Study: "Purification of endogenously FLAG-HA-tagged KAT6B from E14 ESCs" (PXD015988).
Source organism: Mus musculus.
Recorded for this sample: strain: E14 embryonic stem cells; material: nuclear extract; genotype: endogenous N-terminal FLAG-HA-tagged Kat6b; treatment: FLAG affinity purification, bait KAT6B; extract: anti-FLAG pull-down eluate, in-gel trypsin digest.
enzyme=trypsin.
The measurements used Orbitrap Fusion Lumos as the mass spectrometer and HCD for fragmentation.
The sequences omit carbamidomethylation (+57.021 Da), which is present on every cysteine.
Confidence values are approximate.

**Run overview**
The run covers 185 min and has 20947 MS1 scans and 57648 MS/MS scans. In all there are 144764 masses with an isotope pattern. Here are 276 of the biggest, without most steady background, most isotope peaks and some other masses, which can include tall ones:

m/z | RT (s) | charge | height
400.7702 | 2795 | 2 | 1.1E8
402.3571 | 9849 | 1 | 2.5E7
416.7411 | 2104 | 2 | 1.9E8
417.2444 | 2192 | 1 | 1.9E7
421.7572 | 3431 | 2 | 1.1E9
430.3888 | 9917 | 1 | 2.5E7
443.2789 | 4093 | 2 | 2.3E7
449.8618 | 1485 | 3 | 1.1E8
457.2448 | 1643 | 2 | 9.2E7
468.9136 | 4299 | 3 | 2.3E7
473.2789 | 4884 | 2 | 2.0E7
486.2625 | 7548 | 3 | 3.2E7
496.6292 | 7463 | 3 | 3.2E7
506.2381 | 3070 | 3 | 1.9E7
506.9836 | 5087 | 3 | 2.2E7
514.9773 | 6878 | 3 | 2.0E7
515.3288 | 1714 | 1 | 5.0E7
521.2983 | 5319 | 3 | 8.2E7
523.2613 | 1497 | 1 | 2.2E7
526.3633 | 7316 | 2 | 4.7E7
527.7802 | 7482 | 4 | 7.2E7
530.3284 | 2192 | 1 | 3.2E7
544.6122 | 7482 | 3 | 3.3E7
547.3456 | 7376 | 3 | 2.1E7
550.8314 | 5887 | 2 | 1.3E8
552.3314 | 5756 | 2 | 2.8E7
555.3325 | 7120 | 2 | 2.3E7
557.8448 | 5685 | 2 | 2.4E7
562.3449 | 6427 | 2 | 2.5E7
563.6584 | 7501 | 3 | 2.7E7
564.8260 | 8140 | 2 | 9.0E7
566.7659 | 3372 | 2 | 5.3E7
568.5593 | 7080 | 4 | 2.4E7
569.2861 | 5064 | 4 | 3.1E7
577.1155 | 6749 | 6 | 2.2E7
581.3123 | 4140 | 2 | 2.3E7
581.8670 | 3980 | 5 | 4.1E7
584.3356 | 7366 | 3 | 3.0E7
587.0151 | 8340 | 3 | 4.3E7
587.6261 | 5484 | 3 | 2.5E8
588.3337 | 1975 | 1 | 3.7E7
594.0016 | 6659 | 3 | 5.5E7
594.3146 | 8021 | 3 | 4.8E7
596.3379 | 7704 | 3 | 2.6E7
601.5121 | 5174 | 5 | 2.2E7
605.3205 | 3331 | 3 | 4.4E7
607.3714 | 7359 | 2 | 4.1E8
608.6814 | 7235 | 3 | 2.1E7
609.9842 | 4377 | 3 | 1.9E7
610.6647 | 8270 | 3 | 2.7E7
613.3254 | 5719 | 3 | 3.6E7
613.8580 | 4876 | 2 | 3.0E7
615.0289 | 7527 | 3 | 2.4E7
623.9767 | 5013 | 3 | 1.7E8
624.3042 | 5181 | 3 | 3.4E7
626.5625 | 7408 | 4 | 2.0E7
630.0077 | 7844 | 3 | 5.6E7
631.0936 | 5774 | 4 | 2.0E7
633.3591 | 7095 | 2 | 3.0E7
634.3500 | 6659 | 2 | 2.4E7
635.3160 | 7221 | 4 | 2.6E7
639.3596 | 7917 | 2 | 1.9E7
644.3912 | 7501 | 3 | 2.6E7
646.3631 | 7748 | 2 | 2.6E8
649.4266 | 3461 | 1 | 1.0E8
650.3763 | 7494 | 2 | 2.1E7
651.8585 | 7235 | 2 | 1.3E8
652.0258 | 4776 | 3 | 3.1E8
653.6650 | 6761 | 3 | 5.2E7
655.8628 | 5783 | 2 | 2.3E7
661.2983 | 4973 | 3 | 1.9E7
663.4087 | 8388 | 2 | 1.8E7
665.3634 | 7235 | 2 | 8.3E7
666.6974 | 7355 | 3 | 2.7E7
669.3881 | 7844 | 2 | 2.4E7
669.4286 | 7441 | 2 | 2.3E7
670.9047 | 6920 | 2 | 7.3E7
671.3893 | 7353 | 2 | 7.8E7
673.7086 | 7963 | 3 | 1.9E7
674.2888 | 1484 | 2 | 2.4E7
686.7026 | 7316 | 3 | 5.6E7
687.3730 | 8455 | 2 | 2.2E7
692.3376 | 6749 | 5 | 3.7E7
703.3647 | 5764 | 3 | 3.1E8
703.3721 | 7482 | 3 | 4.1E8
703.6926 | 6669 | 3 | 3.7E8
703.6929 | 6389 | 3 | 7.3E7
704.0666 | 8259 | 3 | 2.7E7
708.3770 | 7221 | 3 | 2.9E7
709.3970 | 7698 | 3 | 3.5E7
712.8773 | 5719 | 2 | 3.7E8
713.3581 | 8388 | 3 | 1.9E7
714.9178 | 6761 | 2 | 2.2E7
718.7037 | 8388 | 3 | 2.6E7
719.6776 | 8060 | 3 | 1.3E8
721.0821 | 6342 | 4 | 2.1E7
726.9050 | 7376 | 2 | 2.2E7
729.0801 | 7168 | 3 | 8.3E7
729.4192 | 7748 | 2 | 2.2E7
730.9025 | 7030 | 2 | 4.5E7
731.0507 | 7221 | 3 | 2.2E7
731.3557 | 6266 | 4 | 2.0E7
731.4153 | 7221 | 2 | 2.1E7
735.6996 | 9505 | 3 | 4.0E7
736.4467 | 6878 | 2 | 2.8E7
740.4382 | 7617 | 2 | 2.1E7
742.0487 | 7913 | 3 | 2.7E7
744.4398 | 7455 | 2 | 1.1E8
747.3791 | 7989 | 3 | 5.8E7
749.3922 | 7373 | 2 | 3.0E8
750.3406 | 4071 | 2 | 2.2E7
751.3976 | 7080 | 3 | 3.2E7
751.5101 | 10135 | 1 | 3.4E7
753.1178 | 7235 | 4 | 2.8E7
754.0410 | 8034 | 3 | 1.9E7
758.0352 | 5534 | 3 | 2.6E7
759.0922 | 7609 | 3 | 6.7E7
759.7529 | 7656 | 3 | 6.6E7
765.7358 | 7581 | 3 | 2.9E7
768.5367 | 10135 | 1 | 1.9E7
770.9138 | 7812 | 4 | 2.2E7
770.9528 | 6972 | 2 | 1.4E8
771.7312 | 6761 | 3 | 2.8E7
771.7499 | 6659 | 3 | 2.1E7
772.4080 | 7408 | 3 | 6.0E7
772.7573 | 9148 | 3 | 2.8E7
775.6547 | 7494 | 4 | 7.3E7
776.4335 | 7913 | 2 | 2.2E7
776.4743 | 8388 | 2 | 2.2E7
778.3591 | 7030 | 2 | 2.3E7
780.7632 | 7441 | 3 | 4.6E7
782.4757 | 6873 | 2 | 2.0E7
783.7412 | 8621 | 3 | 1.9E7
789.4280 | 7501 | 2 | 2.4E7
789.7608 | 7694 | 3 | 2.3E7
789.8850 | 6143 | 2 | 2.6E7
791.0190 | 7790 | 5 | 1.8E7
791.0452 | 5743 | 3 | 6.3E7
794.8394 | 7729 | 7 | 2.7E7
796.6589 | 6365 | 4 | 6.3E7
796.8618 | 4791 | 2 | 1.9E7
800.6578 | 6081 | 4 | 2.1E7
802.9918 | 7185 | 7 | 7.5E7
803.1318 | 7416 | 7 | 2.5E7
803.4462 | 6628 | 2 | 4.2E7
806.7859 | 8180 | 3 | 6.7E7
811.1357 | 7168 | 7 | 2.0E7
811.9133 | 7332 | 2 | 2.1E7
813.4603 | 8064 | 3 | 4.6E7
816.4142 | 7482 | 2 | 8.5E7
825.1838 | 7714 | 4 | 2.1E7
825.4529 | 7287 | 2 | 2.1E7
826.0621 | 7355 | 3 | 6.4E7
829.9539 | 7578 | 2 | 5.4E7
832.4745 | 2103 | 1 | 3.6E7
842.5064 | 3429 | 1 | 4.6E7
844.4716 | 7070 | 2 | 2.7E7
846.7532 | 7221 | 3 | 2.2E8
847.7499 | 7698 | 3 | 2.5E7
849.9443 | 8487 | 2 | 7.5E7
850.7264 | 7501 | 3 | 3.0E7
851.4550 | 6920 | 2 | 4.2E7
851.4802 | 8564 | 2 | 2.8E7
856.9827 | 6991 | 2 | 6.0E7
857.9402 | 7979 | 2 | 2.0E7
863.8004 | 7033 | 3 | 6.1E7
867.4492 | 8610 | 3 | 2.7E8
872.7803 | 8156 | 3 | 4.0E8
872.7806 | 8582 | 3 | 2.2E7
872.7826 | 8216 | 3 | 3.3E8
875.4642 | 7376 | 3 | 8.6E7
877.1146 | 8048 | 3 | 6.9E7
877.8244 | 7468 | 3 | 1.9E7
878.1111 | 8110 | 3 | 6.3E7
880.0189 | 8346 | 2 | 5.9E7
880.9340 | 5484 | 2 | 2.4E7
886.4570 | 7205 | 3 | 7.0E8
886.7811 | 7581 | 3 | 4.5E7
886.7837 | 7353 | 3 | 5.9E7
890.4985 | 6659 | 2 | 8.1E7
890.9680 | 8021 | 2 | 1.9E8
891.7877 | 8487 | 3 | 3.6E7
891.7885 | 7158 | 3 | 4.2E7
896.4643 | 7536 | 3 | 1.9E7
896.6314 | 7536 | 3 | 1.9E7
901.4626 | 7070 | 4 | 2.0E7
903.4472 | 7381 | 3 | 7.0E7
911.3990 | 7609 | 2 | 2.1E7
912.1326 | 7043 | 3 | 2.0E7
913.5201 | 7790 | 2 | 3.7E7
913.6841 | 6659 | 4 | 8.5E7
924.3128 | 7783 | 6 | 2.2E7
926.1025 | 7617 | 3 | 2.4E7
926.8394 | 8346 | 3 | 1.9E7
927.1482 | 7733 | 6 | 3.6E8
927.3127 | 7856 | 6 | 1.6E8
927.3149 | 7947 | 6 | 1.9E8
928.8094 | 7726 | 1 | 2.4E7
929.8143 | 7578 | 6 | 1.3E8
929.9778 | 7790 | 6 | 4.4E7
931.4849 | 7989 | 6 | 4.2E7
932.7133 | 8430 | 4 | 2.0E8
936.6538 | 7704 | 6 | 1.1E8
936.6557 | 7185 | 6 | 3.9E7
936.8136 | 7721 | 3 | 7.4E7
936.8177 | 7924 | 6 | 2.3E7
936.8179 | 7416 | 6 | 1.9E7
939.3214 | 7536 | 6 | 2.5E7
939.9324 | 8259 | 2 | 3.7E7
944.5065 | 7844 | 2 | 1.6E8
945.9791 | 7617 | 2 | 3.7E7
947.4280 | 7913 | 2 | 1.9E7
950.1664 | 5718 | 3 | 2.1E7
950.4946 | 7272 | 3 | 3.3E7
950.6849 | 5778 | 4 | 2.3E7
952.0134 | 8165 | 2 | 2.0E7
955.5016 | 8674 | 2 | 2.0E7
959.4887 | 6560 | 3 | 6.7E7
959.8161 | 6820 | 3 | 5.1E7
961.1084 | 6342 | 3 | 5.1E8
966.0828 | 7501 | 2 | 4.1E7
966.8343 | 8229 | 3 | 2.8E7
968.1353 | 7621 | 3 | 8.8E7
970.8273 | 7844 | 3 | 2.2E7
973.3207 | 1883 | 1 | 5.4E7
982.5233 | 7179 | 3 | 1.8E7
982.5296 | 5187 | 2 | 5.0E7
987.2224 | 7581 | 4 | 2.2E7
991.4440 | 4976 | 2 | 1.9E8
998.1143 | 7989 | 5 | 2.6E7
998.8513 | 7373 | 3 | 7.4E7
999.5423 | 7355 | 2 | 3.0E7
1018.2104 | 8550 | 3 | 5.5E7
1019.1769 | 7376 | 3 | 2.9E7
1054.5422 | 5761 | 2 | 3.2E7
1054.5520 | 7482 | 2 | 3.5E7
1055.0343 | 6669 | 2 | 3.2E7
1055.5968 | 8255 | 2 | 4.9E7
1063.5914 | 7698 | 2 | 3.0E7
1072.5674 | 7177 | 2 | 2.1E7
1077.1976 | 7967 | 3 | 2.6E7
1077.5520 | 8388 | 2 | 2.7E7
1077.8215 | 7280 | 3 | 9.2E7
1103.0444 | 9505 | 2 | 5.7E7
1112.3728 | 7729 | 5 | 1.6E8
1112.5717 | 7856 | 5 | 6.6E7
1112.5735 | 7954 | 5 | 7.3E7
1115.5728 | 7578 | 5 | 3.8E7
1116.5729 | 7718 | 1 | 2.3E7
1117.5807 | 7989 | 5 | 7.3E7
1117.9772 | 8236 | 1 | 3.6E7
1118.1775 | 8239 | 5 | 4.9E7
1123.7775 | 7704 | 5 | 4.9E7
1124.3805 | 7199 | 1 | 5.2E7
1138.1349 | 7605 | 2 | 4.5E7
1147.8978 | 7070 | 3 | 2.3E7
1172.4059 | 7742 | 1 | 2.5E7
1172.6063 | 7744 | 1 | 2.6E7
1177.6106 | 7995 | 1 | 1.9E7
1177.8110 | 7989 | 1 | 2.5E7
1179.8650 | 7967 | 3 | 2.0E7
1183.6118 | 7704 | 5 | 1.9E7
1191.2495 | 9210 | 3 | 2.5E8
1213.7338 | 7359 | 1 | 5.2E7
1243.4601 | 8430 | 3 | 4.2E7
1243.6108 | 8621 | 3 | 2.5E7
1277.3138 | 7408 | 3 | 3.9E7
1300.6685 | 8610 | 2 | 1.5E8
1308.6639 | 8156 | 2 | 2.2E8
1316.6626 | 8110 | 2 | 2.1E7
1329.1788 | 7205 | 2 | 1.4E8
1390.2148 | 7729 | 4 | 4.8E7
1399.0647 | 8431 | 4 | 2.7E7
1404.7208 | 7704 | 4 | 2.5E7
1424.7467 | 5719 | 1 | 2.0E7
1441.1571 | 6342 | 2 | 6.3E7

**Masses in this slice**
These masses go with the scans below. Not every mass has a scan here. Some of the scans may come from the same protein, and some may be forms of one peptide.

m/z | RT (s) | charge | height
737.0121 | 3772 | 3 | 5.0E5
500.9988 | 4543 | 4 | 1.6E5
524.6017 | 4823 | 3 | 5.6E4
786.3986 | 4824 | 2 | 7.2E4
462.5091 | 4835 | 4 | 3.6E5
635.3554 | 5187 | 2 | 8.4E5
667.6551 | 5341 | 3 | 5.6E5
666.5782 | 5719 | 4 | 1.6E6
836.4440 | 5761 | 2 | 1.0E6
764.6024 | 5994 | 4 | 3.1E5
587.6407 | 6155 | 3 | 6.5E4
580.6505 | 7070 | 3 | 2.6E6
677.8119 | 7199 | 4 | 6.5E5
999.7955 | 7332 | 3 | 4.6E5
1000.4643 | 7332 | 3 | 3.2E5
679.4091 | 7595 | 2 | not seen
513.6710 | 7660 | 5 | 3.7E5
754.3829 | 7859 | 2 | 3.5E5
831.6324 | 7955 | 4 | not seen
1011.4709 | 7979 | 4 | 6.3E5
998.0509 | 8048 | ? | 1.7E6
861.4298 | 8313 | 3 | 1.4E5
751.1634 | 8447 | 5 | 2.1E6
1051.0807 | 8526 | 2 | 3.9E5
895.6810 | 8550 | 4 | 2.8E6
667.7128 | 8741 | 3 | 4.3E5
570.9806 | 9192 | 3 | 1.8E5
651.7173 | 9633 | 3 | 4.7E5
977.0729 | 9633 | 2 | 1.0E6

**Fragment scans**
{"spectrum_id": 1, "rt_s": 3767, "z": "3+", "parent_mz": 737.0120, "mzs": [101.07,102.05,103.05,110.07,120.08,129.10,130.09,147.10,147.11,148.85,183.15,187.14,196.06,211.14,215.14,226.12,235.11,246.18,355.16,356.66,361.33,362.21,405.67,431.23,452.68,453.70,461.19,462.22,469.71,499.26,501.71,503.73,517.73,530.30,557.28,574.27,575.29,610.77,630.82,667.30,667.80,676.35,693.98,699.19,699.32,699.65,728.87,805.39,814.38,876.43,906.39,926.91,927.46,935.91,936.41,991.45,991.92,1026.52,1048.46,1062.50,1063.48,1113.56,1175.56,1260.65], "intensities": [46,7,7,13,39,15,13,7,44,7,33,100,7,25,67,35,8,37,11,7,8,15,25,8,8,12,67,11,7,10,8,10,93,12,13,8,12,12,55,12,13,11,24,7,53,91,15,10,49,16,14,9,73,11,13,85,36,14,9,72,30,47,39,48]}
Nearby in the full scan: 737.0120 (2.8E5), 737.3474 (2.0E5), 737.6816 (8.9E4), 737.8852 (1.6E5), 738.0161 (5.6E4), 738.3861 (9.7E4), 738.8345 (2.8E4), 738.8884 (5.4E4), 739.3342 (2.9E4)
What each peak is: y1 147.11 | y2 246.18 | y5 575.29 | y6 676.35 | y7 805.39 | y8 876.43 | y9 991.45 | y10 1062.50 | y11 1175.56 | y17(2+) 935.91 | y19(2+) 1048.46 | y19(3+) 699.32 | b2 211.14 | b8 906.39 | b8(2+) 453.70 | b9(2+) 517.73 | b10(2+) 574.27 | b12(2+) 667.30 | y1-18 129.10 | y1-17 130.09 | y5-18 557.28 | y17-18(2+) 926.91 | a2 183.15 | internal-PQE 355.16 | Q immonium 101.07 | E immonium 102.05 | H immonium 110.07 | y19(3+) iso1 699.65 | y17(2+) iso1 936.41
Leading candidate: LPQEEGDHQIADAETAEEVK
Reliability: very high, 99%
From: Condensin complex subunit 1 (Ncapd2, Q8K2Z4)
Probably mixed in: TLFSVINNSHNTK (2+), giving b2 215.14 | b3 362.21 | y4 499.26 | y7 814.38 | y8 927.46 | b10 1113.56

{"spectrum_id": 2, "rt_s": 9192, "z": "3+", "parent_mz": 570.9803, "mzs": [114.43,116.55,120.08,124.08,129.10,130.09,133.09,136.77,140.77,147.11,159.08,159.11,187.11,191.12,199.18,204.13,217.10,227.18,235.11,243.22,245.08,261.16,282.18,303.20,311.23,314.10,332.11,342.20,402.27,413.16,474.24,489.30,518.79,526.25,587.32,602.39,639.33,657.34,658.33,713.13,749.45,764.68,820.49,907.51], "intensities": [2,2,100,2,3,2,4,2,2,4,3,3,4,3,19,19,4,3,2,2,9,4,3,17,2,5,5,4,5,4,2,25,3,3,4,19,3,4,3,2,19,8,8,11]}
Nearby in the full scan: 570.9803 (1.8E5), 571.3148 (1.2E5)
What each peak is: y1 147.11 | y2 204.13 | y3 303.20 | y4 402.27 | y5 489.30 | y6 602.39 | y7 749.45 | y8 820.49 | y9 907.51 | b2 227.18 | b3 342.20 | b6 657.34 | y1-18 129.10 | y1-17 130.09 | y2-17 187.11 | y10-18(2+) 518.79 | a2 199.18 | internal-SA 159.08 | internal-FS-18 217.10 | internal-FS 235.11 | internal-DE 245.08 | internal-FL 261.16 | internal-DES-18 314.10 | internal-DES 332.11 | F immonium 120.08
Leading candidate: LLDESVFSAFLSVVGK
Reliability: very high, 99%
From: a variant or close relative of Condensin complex subunit 1 (Ncapd2, Q8K2Z4)

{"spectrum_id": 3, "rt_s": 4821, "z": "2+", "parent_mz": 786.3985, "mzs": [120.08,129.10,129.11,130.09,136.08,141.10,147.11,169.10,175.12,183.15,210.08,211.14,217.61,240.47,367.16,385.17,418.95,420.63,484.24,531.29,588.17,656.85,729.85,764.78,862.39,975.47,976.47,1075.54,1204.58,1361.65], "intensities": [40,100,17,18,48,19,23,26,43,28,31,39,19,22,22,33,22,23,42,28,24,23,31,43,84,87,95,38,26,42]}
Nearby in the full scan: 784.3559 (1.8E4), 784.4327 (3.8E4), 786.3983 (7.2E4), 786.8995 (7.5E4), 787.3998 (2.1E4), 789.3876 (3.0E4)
What each peak is: y1 175.12 | y4 531.29 | y7 862.39 | y8 975.47 | y12 1361.65 | y13(2+) 729.85 | b2 211.14 | a2 183.15 | internal-PASE 385.17 | internal-PASEV 484.24 | R immonium 129.11 | y8 iso1 976.47
Leading candidate: IPASEVLTDDDLQR
Reliability: high, 90%
From: Protection of telomeres protein 1 (Pot1, Q91WC1)

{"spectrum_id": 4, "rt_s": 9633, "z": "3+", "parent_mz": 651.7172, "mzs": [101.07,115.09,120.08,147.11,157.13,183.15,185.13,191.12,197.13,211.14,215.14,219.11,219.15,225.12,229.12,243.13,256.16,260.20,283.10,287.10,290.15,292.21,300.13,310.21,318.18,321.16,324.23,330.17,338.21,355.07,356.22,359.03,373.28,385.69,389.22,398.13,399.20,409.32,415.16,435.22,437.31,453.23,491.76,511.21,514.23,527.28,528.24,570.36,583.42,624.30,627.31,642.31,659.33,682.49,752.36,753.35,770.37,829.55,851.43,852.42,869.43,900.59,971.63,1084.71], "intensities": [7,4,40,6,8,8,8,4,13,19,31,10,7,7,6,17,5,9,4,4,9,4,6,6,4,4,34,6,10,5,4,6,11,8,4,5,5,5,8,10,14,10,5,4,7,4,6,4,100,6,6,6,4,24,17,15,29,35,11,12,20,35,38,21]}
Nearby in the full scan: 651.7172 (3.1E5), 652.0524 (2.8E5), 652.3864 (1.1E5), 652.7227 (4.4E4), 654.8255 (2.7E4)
What each peak is: y1 147.11 | y2 260.20 | y3 373.28 | y5 583.42 | y5(2+) 292.21 | y6 682.49 | y7 829.55 | y8 900.59 | y9 971.63 | y10 1084.71 | b2 243.13 | b3 356.22 | b6 642.31 | b7 770.37 | b8 869.43 | b2-18 225.12 | b3-18 338.21 | b4-18 453.23 | b6-18 624.30 | b7-18 752.36 | b7-17 753.35 | b8-18 851.43 | a2 215.14 | internal-LA-28 157.13 | internal-PL-28 183.15 | internal-LA 185.13 | internal-AF-28 191.12 | internal-VP 197.13 | internal-PL 211.14 | internal-AF 219.11 | internal-LD 229.12 | internal-LAA 256.16 | internal-DGN 287.10 | internal-AAF 290.15 | internal-GNQ 300.13 | internal-VPL 310.21 | internal-AFV 318.18 | internal-PLL 324.23 | internal-AAFV 389.22 | internal-GNQV 399.20 | internal-DGNQ 415.16 | internal-PLLL 437.31 | Q immonium 101.07 | F immonium 120.08
Leading candidate: ELLDGNQVLAAFVPLLLK
Reliability: very high, 99%
From: Condensin complex subunit 1 (Ncapd2, Q8K2Z4)

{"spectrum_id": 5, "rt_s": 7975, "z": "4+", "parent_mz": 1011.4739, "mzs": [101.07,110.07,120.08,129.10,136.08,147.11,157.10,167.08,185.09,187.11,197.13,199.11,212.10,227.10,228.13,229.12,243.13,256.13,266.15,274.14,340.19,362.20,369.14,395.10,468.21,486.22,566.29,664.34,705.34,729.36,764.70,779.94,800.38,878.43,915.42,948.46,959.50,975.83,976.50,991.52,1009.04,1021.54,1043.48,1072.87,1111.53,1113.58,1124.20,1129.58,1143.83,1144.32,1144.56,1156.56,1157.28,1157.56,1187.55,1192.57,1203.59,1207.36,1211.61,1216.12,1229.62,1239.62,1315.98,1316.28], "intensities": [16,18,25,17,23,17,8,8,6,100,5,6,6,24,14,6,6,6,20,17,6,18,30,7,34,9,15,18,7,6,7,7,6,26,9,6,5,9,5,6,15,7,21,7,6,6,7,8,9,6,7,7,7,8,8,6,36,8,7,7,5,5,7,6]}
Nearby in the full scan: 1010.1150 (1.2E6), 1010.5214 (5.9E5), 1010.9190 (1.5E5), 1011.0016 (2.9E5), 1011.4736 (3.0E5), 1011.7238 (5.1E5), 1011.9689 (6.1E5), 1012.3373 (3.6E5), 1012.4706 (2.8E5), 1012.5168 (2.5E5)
What each peak is: y1 147.11 | y3 362.20 | y5 566.29 | y6 729.36 | y7 800.38 | y8 915.42 | y9 1043.48 | y10 1156.56 | b5 486.22 | y1-18 129.10 | b4-18 369.14 | b5-18 468.21 | Q immonium 101.07 | F immonium 120.08 | Y immonium 136.08 | y10 iso1 1157.56
Leading candidate: DSPSVPEPEGSQSNDELVKQEMLVQYLQDAYGFSQK
Reliability: high, 90%
From: Condensin complex subunit 1 (Ncapd2, Q8K2Z4)

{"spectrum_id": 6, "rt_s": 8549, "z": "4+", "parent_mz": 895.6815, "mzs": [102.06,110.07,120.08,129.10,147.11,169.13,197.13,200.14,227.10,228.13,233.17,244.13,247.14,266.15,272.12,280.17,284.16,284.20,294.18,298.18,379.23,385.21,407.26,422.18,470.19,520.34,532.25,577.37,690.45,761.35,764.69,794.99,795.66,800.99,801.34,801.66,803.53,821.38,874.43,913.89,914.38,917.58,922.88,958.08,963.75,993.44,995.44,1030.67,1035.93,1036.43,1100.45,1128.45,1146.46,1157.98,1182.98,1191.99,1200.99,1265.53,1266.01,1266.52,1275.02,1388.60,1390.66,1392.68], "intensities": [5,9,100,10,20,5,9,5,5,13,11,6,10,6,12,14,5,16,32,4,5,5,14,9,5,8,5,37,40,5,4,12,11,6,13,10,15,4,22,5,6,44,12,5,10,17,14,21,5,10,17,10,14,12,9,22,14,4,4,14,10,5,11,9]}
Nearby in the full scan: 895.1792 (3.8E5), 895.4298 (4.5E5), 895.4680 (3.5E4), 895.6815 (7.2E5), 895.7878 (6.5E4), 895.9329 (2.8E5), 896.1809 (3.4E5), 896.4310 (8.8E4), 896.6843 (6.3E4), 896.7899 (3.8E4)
What each peak is: y1 147.11 | y2 294.18 | y3 407.26 | y4 520.34 | y5 577.37 | y6 690.45 | y7 803.53 | y8 917.58 | y9 1030.67 | b7 801.34 | b10 1146.46 | b16(2+) 922.88 | b18(2+) 1035.93 | b19(2+) 1100.45 | b21(2+) 1200.99 | b21(3+) 800.99 | y1-18 129.10 | b10-18 1128.45 | b16-18(2+) 913.89 | b16-17(2+) 914.38 | b21-18(2+) 1191.99 | b22-18(2+) 1265.53 | b22-17(2+) 1266.01 | a1 102.06 | internal-LN-28 200.14 | internal-EP 227.10 | internal-LN 228.13 | internal-LLG 284.20 | internal-PEEN 470.19 | H immonium 110.07 | F immonium 120.08 | b18(2+) iso1 1036.43 | b22-17(2+) iso1 1266.52
Leading candidate: EATSHFQESEPFSHTEPEENSFLNLLGLIFK isolated at M+2
Reliability: moderate, 80%
Next best: EATSHFQESEPFSHTEPEEN(deam)SFLNLLGLIFK isolated at M+1 (very low, 20%)
From: Condensin complex subunit 1 (Ncapd2, Q8K2Z4)

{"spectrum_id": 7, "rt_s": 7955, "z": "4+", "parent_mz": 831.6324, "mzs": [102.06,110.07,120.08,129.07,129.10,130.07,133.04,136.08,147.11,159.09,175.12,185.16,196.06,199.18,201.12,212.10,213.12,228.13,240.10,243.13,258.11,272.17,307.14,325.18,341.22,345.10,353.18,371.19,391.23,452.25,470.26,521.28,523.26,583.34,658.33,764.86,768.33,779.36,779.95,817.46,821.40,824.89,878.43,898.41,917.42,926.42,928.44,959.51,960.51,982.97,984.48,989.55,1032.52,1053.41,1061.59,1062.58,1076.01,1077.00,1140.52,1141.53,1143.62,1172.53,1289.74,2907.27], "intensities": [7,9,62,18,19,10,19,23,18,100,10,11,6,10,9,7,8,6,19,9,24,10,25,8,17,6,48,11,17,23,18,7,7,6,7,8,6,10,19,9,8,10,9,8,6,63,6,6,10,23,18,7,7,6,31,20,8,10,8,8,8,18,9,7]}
What each peak is: y1 147.11 | y2 307.14 | y4 521.28 | y5 658.33 | y6 821.40 | y15(2+) 926.42 | y16(2+) 982.97 | y17(2+) 1076.01 | y18(2+) 1140.52 | b2 258.11 | b3 371.19 | b4 470.26 | b5 583.34 | b10 1172.53 | y1-18 129.10 | y15-18(2+) 917.42 | b2-18 240.10 | b3-18 353.18 | b4-18 452.25 | a1 102.06 | internal-LE 243.13 | internal-QLV 341.22 | H immonium 110.07 | F immonium 120.08 | C(cam) immonium 133.04 | Y immonium 136.08 | W immonium 159.09
Leading candidate: EQLVLDCNAEWLGFLENFGEHYHTLCK isolated at M+1
Reliability: moderate, 70%
Next best: EQLVLDCN(deam)AEWLGFLENFGEHYHTLCK (very low, 15%); EQLVLDCNAEWLGFLEN(deam)FGEHYHTLCK (very low, 5%)
From: DNA mismatch repair protein Msh3 (Msh3, P13705)

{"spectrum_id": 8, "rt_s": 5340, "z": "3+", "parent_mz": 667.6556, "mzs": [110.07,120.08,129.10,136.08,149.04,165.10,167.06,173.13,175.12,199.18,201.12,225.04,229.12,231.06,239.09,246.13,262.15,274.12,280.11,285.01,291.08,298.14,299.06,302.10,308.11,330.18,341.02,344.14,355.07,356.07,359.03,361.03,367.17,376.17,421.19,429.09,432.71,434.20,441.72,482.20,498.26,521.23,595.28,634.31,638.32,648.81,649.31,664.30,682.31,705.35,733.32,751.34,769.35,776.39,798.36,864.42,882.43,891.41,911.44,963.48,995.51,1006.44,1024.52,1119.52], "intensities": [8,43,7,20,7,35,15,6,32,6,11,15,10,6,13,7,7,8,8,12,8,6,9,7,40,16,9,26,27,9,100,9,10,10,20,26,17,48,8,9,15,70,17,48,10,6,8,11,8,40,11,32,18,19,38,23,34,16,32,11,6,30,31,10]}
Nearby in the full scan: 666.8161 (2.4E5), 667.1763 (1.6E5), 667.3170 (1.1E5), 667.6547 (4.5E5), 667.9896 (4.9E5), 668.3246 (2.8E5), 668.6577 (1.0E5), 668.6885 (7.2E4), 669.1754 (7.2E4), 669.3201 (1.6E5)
What each peak is: y1 175.12 | y4 434.20 | y5 521.23 | y6 634.31 | y7 705.35 | y8 776.39 | y9 891.41 | y10 1006.44 | y11 1119.52 | b4 482.20 | b5 595.28 | b5(2+) 298.14 | b6 682.31 | b7 769.35 | b8 882.43 | b8(2+) 441.72 | b9 995.51 | b9(2+) 498.26 | b12(2+) 648.81 | b6-18 664.30 | b7-18 751.34 | b7-18(2+) 376.17 | b8-18 864.42 | b8-18(2+) 432.71 | internal-LS-28 173.13 | internal-LS 201.12 | internal-LD 229.12 | internal-DD 231.06 | internal-DDA 302.10 | internal-LDD 344.14 | H immonium 110.07 | b12(2+) iso1 649.31
Leading candidate: HSQELSSILDDAALSGSDR
Reliability: very high, 99%
From: Condensin complex subunit 1 (Ncapd2, Q8K2Z4)
Probably mixed in: FCLICNYVSR (2+), giving y2 262.15 | b2 308.11 | b3 421.19 | y5 638.32 | y6 798.36 | y7 911.44 | y8 1024.52

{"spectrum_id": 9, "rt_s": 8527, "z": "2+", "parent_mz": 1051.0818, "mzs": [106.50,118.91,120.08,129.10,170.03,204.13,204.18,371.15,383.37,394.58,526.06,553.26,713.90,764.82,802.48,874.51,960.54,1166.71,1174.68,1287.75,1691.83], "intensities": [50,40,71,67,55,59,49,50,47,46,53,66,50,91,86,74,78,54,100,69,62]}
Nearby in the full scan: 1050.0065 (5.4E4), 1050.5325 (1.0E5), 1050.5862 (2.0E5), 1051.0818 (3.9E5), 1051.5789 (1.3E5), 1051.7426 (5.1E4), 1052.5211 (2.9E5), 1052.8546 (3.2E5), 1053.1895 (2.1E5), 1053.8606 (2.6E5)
What each peak is: y2 204.13 | y7 802.48 | y9 960.54 | y11 1174.68 | y12 1287.75 | b4 371.15 | y1-18 129.10 | b6-18 553.26 | F immonium 120.08
Leading candidate: SGPESLELLTLSAPFLIQGK isolated at M+1
Reliability: high, 90%
From: Protection of telomeres protein 1 (Pot1, Q91WC1)

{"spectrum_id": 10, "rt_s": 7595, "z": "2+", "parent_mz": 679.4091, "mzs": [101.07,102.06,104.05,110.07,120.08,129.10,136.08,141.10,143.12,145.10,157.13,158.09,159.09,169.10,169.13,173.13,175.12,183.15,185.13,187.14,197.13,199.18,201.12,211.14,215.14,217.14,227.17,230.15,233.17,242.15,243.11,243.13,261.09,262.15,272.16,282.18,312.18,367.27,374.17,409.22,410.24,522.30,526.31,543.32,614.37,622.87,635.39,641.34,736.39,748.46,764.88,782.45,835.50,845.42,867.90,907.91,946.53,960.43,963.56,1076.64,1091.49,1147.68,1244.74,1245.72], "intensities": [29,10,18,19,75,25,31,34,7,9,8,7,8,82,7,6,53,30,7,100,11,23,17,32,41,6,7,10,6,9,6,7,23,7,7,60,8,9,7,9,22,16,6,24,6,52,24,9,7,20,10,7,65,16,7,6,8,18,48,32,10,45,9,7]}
What each peak is: y1 175.12 | y2 262.15 | y3 409.22 | y4 522.30 | y5 635.39 | y7 835.50 | y8 963.56 | y9 1076.64 | y10 1147.68 | y11 1244.74 | y11(2+) 622.87 | b2 211.14 | b3 282.18 | y1-17 158.09 | y8-17 946.53 | y11-17(2+) 614.37 | a2 183.15 | internal-PA-28 141.10 | internal-AL-28 157.13 | internal-PA 169.10 | internal-SL-28 173.13 | internal-AL 185.13 | internal-LL-28 199.18 | internal-SL 201.12 | internal-LL 227.17 | internal-LQ 242.15 | internal-PALQ 410.24 | Q immonium 101.07 | F immonium 120.08
Leading candidate: IPALQSLLLFSR
Reliability: high, 90%
From: Probable ATP-dependent RNA helicase DHX34 (Dhx34, Q9DBV3)

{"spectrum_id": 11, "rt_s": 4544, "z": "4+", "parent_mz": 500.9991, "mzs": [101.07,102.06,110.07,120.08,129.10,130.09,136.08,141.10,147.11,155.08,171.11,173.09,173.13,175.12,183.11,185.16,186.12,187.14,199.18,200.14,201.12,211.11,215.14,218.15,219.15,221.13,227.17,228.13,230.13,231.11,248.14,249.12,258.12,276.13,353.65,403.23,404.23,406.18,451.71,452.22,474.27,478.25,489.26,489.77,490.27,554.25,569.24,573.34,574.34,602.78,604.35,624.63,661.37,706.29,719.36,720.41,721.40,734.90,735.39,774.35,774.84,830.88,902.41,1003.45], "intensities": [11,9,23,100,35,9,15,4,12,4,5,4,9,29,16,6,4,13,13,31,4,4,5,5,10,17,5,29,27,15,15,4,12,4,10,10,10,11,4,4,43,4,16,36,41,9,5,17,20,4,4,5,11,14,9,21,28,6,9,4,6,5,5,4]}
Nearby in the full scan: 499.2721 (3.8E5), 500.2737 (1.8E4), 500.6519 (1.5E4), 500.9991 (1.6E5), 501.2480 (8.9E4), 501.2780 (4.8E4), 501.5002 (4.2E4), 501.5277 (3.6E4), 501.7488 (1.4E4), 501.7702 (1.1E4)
What each peak is: y1 147.11 | y4 569.24 | y5 706.29 | y5(2+) 353.65 | y7 902.41 | y7(2+) 451.71 | y8 1003.45 | y13(2+) 774.35 | y14(2+) 830.88 | y14(3+) 554.25 | b2 228.13 | b13(3+) 478.25 | y1-18 129.10 | y1-17 130.09 | b2-17 211.11 | a2 200.14 | E immonium 102.06 | H immonium 110.07 | F immonium 120.08
Leading candidate: INILGEKDDTPVHFCDK
Reliability: very high, 99%
From: E3 ubiquitin-protein ligase Hakai (Cbll1, Q9JIY2)

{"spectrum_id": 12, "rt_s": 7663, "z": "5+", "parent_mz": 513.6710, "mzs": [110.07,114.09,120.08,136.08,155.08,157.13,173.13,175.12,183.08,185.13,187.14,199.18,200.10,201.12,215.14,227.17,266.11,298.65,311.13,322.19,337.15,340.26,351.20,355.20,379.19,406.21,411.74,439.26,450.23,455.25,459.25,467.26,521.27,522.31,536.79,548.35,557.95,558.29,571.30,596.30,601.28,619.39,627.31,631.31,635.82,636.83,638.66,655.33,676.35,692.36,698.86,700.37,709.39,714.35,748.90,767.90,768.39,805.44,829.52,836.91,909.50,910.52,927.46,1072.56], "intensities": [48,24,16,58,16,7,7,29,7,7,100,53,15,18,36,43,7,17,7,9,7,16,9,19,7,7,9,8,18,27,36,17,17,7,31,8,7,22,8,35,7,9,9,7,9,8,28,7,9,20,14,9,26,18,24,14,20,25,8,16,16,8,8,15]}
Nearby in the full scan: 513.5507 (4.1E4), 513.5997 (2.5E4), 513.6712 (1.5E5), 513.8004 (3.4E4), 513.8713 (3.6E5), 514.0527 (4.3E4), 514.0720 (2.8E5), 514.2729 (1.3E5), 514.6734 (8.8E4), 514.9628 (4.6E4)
What each peak is: y1 175.12 | y2 322.19 | y3 459.25 | y4 596.30 | y4(2+) 298.65 | y5 709.39 | y5(2+) 355.20 | y6(2+) 411.74 | y7 909.50 | y7(2+) 455.25 | y8 1072.56 | y8(2+) 536.79 | y10(2+) 636.83 | y12(2+) 767.90 | y13(3+) 557.95 | y15(3+) 638.66 | y16(3+) 676.35 | b2 200.10 | b5 467.26 | y5-17 692.36 | y6-17 805.44 | b2-17 183.08 | b4-17 337.15 | b5-17 450.23 | b6-17 521.27 | internal-GP 155.08 | internal-LA-28 157.13 | internal-TV-28 173.13 | internal-LA 185.13 | internal-IL-28 199.18 | internal-TV 201.12 | internal-IL 227.17 | H immonium 110.07 | F immonium 120.08 | Y immonium 136.08
Leading candidate: AQGPLAILEHFDTVYSILHHFR
Reliability: very high, 99%
From: Condensin complex subunit 1 (Ncapd2, Q8K2Z4)

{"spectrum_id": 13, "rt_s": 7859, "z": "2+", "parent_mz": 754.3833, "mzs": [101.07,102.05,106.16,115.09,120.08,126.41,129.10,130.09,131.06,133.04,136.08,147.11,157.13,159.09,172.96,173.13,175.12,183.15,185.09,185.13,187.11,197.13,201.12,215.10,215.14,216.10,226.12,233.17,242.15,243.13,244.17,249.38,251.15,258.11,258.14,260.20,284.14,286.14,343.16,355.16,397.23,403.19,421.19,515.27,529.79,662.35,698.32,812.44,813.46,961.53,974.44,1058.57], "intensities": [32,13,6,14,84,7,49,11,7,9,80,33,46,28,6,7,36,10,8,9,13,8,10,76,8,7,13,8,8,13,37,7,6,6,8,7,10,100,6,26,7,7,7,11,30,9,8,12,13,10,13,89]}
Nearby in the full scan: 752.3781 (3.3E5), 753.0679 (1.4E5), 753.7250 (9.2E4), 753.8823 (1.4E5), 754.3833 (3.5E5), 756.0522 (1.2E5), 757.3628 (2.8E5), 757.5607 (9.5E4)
What each peak is: y1 147.11 | y2 260.20 | y5 662.35 | y7 961.53 | y8 1058.57 | y8(2+) 529.79 | b2 215.10 | b3 286.14 | y1-18 129.10 | y1-17 130.09 | a2 187.11 | a3 258.14 | internal-LE-28 215.14 | internal-LE 243.13 | internal-PW 284.14 | E immonium 102.05 | C(cam) immonium 133.04 | Y immonium 136.08 | W immonium 159.09
Leading candidate: VDAYPWLECLLK isolated at M+1
Reliability: very high, 99%
From: Protection of telomeres protein 1 (Pot1, Q91WC1)

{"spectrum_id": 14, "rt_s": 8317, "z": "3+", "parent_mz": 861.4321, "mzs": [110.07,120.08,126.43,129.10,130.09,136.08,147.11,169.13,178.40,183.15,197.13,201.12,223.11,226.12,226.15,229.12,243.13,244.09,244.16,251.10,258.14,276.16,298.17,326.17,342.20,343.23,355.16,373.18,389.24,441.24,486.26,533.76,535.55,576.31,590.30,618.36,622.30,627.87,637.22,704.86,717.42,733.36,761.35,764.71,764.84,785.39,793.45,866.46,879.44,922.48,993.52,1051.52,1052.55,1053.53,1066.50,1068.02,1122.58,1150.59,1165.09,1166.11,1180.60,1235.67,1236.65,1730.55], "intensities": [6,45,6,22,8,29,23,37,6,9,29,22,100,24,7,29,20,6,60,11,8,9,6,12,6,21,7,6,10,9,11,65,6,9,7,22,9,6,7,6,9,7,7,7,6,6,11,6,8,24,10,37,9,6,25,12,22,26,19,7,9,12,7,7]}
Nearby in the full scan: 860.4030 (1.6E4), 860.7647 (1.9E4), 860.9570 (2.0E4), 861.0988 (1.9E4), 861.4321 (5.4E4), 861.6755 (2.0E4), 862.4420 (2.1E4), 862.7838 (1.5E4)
What each peak is: y1 147.11 | y2 276.16 | y3 389.24 | y7 793.45 | y8 922.48 | y9 1051.52 | y10 1150.59 | y15(2+) 879.44 | y20(2+) 1165.09 | b2 251.10 | y1-18 129.10 | y1-17 130.09 | y2-18 258.14 | y5-17 618.36 | y17-18(2+) 993.52 | a2 223.11 | internal-IVE 342.20 | H immonium 110.07 | F immonium 120.08 | Y immonium 136.08
Leading candidate: SYPVEVFHLEDIVEETGFVLEK isolated at M+3
Reliability: high, 90%
From: ATP-dependent RNA helicase DHX29 (Dhx29, Q6PGC1)

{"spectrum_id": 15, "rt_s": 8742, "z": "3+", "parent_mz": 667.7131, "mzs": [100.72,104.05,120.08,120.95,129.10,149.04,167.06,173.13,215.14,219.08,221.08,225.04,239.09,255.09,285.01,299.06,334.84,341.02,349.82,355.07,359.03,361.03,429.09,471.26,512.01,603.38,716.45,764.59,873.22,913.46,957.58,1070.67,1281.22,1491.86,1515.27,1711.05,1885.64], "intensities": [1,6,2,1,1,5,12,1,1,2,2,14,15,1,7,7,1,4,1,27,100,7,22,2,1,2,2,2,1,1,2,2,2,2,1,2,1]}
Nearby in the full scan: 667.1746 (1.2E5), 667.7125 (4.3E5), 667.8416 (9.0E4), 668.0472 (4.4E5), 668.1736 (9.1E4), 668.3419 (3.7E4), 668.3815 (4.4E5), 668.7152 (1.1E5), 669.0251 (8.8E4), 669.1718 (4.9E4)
What each peak is: y5 603.38 | y6 716.45 | y9 1070.67 | b2 219.08 | y1-18 129.10 | b8-18 913.46 | M immonium 104.05
Leading candidate: MSLENDKILQIITELIK
Reliability: high, 90%
From: ATP-dependent RNA helicase DHX29 (Dhx29, Q6PGC1)

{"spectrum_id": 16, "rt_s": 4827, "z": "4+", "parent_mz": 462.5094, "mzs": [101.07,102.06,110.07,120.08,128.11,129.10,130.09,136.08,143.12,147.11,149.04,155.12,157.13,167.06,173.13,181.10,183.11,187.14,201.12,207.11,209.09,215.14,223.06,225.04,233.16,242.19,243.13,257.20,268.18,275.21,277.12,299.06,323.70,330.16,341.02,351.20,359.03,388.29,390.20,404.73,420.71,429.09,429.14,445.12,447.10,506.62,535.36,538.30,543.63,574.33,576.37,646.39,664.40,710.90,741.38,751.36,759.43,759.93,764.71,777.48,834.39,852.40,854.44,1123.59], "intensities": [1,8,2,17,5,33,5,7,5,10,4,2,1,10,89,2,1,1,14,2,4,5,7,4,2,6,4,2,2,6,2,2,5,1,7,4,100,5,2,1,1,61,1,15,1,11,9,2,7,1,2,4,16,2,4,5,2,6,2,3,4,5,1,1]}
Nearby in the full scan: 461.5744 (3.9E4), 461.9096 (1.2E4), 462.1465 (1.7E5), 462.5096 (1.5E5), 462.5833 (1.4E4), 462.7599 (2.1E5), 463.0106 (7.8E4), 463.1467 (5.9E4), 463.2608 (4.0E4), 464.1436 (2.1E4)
What each peak is: y1 147.11 | y2 275.21 | y3 388.29 | y4 535.36 | y4(2+) 268.18 | y5 664.40 | y6 777.48 | y12(2+) 710.90 | y13(2+) 759.43 | y13(3+) 506.62 | b2 201.12 | b3 330.16 | y1-18 129.10 | y1-17 130.09 | y2-18 257.20 | y5-18 646.39 | y5-18(2+) 323.70 | b2-18 183.11 | a2 173.13 | internal-LEF 390.20 | E immonium 102.06 | F immonium 120.08
Leading candidate: SIEPGLKEDTLEFLKK
Reliability: very high, 99%
From: Condensin complex subunit 1 (Ncapd2, Q8K2Z4)

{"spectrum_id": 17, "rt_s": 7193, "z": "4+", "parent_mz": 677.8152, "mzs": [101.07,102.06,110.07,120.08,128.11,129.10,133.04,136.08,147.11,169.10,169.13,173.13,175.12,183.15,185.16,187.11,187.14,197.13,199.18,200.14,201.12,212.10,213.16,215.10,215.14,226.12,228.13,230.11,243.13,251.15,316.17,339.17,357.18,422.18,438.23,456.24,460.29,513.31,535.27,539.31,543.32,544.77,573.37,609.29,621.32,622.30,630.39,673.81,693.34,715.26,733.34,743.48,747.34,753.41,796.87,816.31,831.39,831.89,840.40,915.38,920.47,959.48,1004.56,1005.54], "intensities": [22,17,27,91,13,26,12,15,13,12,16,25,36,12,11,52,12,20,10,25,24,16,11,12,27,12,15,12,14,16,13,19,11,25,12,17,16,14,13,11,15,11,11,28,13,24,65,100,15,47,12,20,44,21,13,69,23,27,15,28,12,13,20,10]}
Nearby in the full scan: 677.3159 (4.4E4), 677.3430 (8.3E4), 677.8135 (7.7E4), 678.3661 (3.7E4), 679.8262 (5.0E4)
What each peak is: y1 175.12 | y5 715.26 | y6 816.31 | y7 915.38 | b2 251.15 | b5(3+) 230.11 | b8 959.48 | b9(2+) 544.77 | b10(2+) 609.29 | b11(2+) 673.81 | b12(2+) 747.34 | b13(2+) 796.87 | b14(2+) 840.40 | b14-18(2+) 831.39 | internal-VS-18 169.10 | internal-SL-28 173.13 | internal-LV-28 185.16 | internal-VS 187.11 | internal-SL 201.12 | internal-LV 213.16 | internal-IE-28 215.14 | internal-IE 243.13 | E immonium 102.06 | H immonium 110.07 | F immonium 120.08 | C(cam) immonium 133.04 | Y immonium 136.08 | b14-18(2+) iso1 831.89
Leading candidate: HLWNHSAIEEEFVSLVTGCCYR isolated at M+1
Reliability: very high, 99%
From: Condensin complex subunit 1 (Ncapd2, Q8K2Z4)

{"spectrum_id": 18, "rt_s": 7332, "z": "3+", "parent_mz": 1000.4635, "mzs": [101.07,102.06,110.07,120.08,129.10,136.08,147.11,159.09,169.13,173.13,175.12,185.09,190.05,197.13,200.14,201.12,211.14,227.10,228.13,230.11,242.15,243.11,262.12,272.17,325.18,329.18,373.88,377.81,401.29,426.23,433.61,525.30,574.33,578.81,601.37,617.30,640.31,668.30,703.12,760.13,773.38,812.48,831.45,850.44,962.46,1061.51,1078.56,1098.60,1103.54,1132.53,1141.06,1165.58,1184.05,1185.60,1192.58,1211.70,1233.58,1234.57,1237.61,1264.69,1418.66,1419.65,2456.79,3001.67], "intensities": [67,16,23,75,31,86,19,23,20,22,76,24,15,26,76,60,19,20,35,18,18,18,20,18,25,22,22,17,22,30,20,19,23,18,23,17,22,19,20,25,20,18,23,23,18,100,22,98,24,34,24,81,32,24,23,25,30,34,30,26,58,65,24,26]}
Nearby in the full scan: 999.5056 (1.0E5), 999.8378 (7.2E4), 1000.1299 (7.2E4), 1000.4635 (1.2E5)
What each peak is: y1 175.12 | y3 401.29 | y5 601.37 | y7 831.45 | y9 1061.51 | y10 1132.53 | y11 1233.58 | y11(2+) 617.30 | y14 1418.66 | E immonium 102.06 | y14 iso1 1419.65
Leading candidate: TASSETTMEEELGLVGGATADDTEAELIR isolated at M+3
Reliability: high, 90%
From: Condensin complex subunit 1 (Ncapd2, Q8K2Z4)

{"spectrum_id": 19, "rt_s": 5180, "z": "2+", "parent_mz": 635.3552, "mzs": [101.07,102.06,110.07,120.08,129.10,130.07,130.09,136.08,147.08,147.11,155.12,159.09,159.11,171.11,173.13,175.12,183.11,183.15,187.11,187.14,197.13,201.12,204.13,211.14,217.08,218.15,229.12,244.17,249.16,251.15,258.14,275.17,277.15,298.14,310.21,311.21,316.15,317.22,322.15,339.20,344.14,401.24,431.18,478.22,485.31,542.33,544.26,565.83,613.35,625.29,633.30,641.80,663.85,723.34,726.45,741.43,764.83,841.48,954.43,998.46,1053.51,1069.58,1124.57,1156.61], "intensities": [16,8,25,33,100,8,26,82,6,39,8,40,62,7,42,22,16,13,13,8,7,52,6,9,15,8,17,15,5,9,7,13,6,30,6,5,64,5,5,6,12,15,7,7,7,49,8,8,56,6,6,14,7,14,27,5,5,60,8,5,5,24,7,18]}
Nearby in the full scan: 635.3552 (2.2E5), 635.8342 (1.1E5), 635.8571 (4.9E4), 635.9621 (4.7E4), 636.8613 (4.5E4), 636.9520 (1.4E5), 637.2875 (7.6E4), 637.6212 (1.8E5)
What each peak is: y1 147.11 | y2 275.17 | y4 485.31 | y5 542.33 | y6 613.35 | y7 726.45 | y8 841.48 | y10 1069.58 | y11 1156.61 | b2 201.12 | b3 316.15 | b5 544.26 | y1-18 129.10 | y1-17 130.09 | y2-17 258.14 | b2-18 183.11 | b3-18 298.14 | a2 173.13 | internal-PL-28 183.15 | internal-PL 211.14 | internal-DI 229.12 | internal-PLQ 339.20 | internal-DID 344.14 | internal-SDID 431.18 | Q immonium 101.07
Leading candidate: LSDIDLAGPLQK
Reliability: very high, 99%
From: Condensin complex subunit 1 (Ncapd2, Q8K2Z4)

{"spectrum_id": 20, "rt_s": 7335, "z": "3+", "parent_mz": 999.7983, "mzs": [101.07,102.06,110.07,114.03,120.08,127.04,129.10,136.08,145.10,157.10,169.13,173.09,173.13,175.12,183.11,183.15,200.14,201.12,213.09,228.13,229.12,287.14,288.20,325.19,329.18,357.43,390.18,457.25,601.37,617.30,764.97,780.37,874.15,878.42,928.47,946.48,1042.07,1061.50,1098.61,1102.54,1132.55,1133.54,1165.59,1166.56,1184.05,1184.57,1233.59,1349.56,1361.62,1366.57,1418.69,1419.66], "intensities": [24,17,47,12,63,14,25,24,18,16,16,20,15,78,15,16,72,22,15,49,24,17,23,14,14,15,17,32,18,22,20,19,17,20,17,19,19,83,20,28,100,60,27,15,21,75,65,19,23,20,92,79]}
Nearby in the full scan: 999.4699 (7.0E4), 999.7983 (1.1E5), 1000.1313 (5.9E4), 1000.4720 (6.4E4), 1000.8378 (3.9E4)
What each peak is: y1 175.12 | y2 288.20 | y5 601.37 | y8 946.48 | y9 1061.50 | y10 1132.55 | y11 1233.59 | y11(2+) 617.30 | y14 1418.69 | b2 173.09 | b13 1366.57 | y8-18 928.47 | a2 145.10 | internal-GGAT 287.14 | E immonium 102.06
Leading candidate: TASSETTMEEELGLVGGATADDTEAELIR isolated at M+1
Reliability: high, 90%
From: Condensin complex subunit 1 (Ncapd2, Q8K2Z4)

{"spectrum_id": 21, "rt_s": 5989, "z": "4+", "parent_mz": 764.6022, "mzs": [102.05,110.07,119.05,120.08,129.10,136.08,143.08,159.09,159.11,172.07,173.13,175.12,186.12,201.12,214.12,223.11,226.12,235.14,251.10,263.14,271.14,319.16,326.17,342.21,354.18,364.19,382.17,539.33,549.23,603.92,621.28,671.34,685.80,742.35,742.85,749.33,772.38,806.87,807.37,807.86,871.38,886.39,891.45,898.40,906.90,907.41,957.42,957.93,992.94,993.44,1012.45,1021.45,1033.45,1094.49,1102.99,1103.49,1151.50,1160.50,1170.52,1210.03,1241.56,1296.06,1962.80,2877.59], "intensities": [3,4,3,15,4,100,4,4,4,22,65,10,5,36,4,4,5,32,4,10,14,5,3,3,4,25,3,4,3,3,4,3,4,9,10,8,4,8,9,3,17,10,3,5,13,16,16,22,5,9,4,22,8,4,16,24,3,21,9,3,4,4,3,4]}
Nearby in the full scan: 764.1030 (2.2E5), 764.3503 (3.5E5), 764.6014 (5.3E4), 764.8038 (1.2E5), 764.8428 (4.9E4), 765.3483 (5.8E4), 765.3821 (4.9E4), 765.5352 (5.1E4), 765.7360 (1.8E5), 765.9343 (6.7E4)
What each peak is: none
Leading candidate: no peptide assigned

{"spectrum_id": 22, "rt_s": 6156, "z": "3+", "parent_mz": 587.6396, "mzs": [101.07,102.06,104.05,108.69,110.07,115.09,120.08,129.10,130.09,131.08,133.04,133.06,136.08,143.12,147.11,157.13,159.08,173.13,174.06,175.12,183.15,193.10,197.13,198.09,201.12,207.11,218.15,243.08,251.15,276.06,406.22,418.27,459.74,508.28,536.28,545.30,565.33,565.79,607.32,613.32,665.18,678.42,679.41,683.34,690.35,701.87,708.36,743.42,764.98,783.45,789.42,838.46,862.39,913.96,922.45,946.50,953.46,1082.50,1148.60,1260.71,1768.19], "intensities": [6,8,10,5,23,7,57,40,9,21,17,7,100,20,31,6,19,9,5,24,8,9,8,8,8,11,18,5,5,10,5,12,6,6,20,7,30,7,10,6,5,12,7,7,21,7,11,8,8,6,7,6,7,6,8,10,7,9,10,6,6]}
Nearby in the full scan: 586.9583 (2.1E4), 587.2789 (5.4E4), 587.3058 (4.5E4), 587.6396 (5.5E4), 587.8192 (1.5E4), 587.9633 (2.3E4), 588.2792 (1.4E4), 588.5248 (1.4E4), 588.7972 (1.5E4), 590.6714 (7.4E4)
What each peak is: y1 147.11 | y2 218.15 | y4 418.27 | y5 565.33 | y6 678.42 | y7 838.46 | y8 953.46 | b5 536.28 | b6 607.32 | b7 708.36 | b9 922.45 | b10 1082.50 | y1-18 129.10 | y1-17 130.09 | y2-17 201.12 | b7-18 690.35 | b8-18 789.42 | a2 143.12 | H immonium 110.07 | F immonium 120.08 | C(cam) immonium 133.04
Leading candidate: AVDHLATVDCIFSLAK isolated at M+1
Reliability: very high, 99%
From: DNA mismatch repair protein Msh3 (Msh3, P13705)

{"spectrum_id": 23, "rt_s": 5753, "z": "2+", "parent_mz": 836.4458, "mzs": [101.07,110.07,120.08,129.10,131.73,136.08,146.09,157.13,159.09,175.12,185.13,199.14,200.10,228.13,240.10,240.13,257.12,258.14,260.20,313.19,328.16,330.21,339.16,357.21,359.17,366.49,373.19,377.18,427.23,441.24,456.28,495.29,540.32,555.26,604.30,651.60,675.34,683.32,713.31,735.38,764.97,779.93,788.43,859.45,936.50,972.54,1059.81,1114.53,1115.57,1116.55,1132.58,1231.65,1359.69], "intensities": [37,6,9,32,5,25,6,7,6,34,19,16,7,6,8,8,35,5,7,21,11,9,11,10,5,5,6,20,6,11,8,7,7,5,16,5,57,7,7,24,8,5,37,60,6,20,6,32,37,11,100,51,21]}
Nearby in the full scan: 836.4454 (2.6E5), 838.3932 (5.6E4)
What each peak is: y1 175.12 | y3 377.18 | y5 604.30 | y6 675.34 | y7 788.43 | y8 859.45 | y9 972.54 | y10 1132.58 | y11 1231.65 | y12 1359.69 | b2 185.13 | b3 313.19 | b4 441.24 | b5 540.32 | y3-18 359.17 | y10-17 1115.57 | y13-18(2+) 735.38 | b6-17 683.32 | a2 157.13 | internal-AQ 200.10 | internal-QV 228.13 | internal-QQ 257.12 | internal-AQQ 328.16 | internal-VCL 373.19 | Q immonium 101.07
Leading candidate: LAQQVCLAIANISDR
Reliability: very high, 99%
From: Condensin complex subunit 1 (Ncapd2, Q8K2Z4)

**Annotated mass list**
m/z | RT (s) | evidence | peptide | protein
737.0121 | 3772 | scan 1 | LPQEEGDHQIADAETAEEVK | Ncapd2
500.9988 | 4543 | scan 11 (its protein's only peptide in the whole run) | INILGEKDDTPVHFCDK | Cbll1 (rests on one peptide)
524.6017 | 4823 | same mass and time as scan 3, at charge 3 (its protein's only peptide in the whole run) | IPASEVLTDDDLQR | Pot1 (rests on one peptide)
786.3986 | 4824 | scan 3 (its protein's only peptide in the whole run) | IPASEVLTDDDLQR | Pot1 (rests on one peptide)
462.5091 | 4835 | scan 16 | SIEPGLKEDTLEFLKK | Ncapd2
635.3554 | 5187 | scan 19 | LSDIDLAGPLQK | Ncapd2
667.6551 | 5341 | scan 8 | HSQELSSILDDAALSGSDR | Ncapd2
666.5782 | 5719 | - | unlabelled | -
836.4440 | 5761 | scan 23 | LAQQVCLAIANISDR | Ncapd2
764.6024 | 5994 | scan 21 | unlabelled | -
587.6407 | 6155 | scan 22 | AVDHLATVDCIFSLAK isolated at M+1 | Msh3
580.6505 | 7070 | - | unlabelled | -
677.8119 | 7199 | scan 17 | HLWNHSAIEEEFVSLVTGCCYR isolated at M+1 | Ncapd2
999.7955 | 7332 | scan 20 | TASSETTMEEELGLVGGATADDTEAELIR isolated at M+1 | Ncapd2
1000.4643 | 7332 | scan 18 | TASSETTMEEELGLVGGATADDTEAELIR isolated at M+3 | Ncapd2
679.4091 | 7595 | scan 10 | IPALQSLLLFSR | Dhx34
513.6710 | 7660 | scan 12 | AQGPLAILEHFDTVYSILHHFR | Ncapd2
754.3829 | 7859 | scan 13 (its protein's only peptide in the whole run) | VDAYPWLECLLK isolated at M+1 | Pot1 (rests on one peptide)
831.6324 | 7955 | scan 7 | EQLVLDCNAEWLGFLENFGEHYHTLCK isolated at M+1 (modification uncertain) | Msh3
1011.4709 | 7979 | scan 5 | DSPSVPEPEGSQSNDELVKQEMLVQYLQDAYGFSQK | Ncapd2
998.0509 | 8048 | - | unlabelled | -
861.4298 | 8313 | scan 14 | SYPVEVFHLEDIVEETGFVLEK isolated at M+3 | Dhx29
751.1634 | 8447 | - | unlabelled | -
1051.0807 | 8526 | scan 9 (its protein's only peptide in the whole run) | SGPESLELLTLSAPFLIQGK isolated at M+1 | Pot1 (rests on one peptide)
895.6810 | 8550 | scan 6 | EATSHFQESEPFSHTEPEENSFLNLLGLIFK isolated at M+2 (uncertain) | Ncapd2
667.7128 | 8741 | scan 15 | MSLENDKILQIITELIK | Dhx29
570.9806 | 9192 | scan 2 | LLDESVFSAFLSVVGK | a variant or close relative of Ncapd2
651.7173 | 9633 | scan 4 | ELLDGNQVLAAFVPLLLK | Ncapd2
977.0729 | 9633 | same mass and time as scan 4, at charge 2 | ELLDGNQVLAAFVPLLLK | Ncapd2

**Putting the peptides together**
- Scans 1, 2, 4, 5, 6, 8, 12, 16, 17, 18, 19, 20 and 23: 12 peptides of Condensin complex subunit 1 (Ncapd2, Q8K2Z4) or of its close relatives.
- Scans 3, 9 and 13: 3 peptides of Protection of telomeres protein 1 (Pot1, Q91WC1). These scans cover residues 484-503, 574-587 and 603-614 of its 640 residues.
- Scans 7 and 22: 2 peptides of DNA mismatch repair protein Msh3 (Msh3, P13705). These scans cover residues 752-794 of its 1091 residues.
- Scans 14 and 15: 2 peptides of ATP-dependent RNA helicase DHX29 (Dhx29, Q6PGC1). These scans cover residues 757-778 and 1345-1361 of its 1365 residues.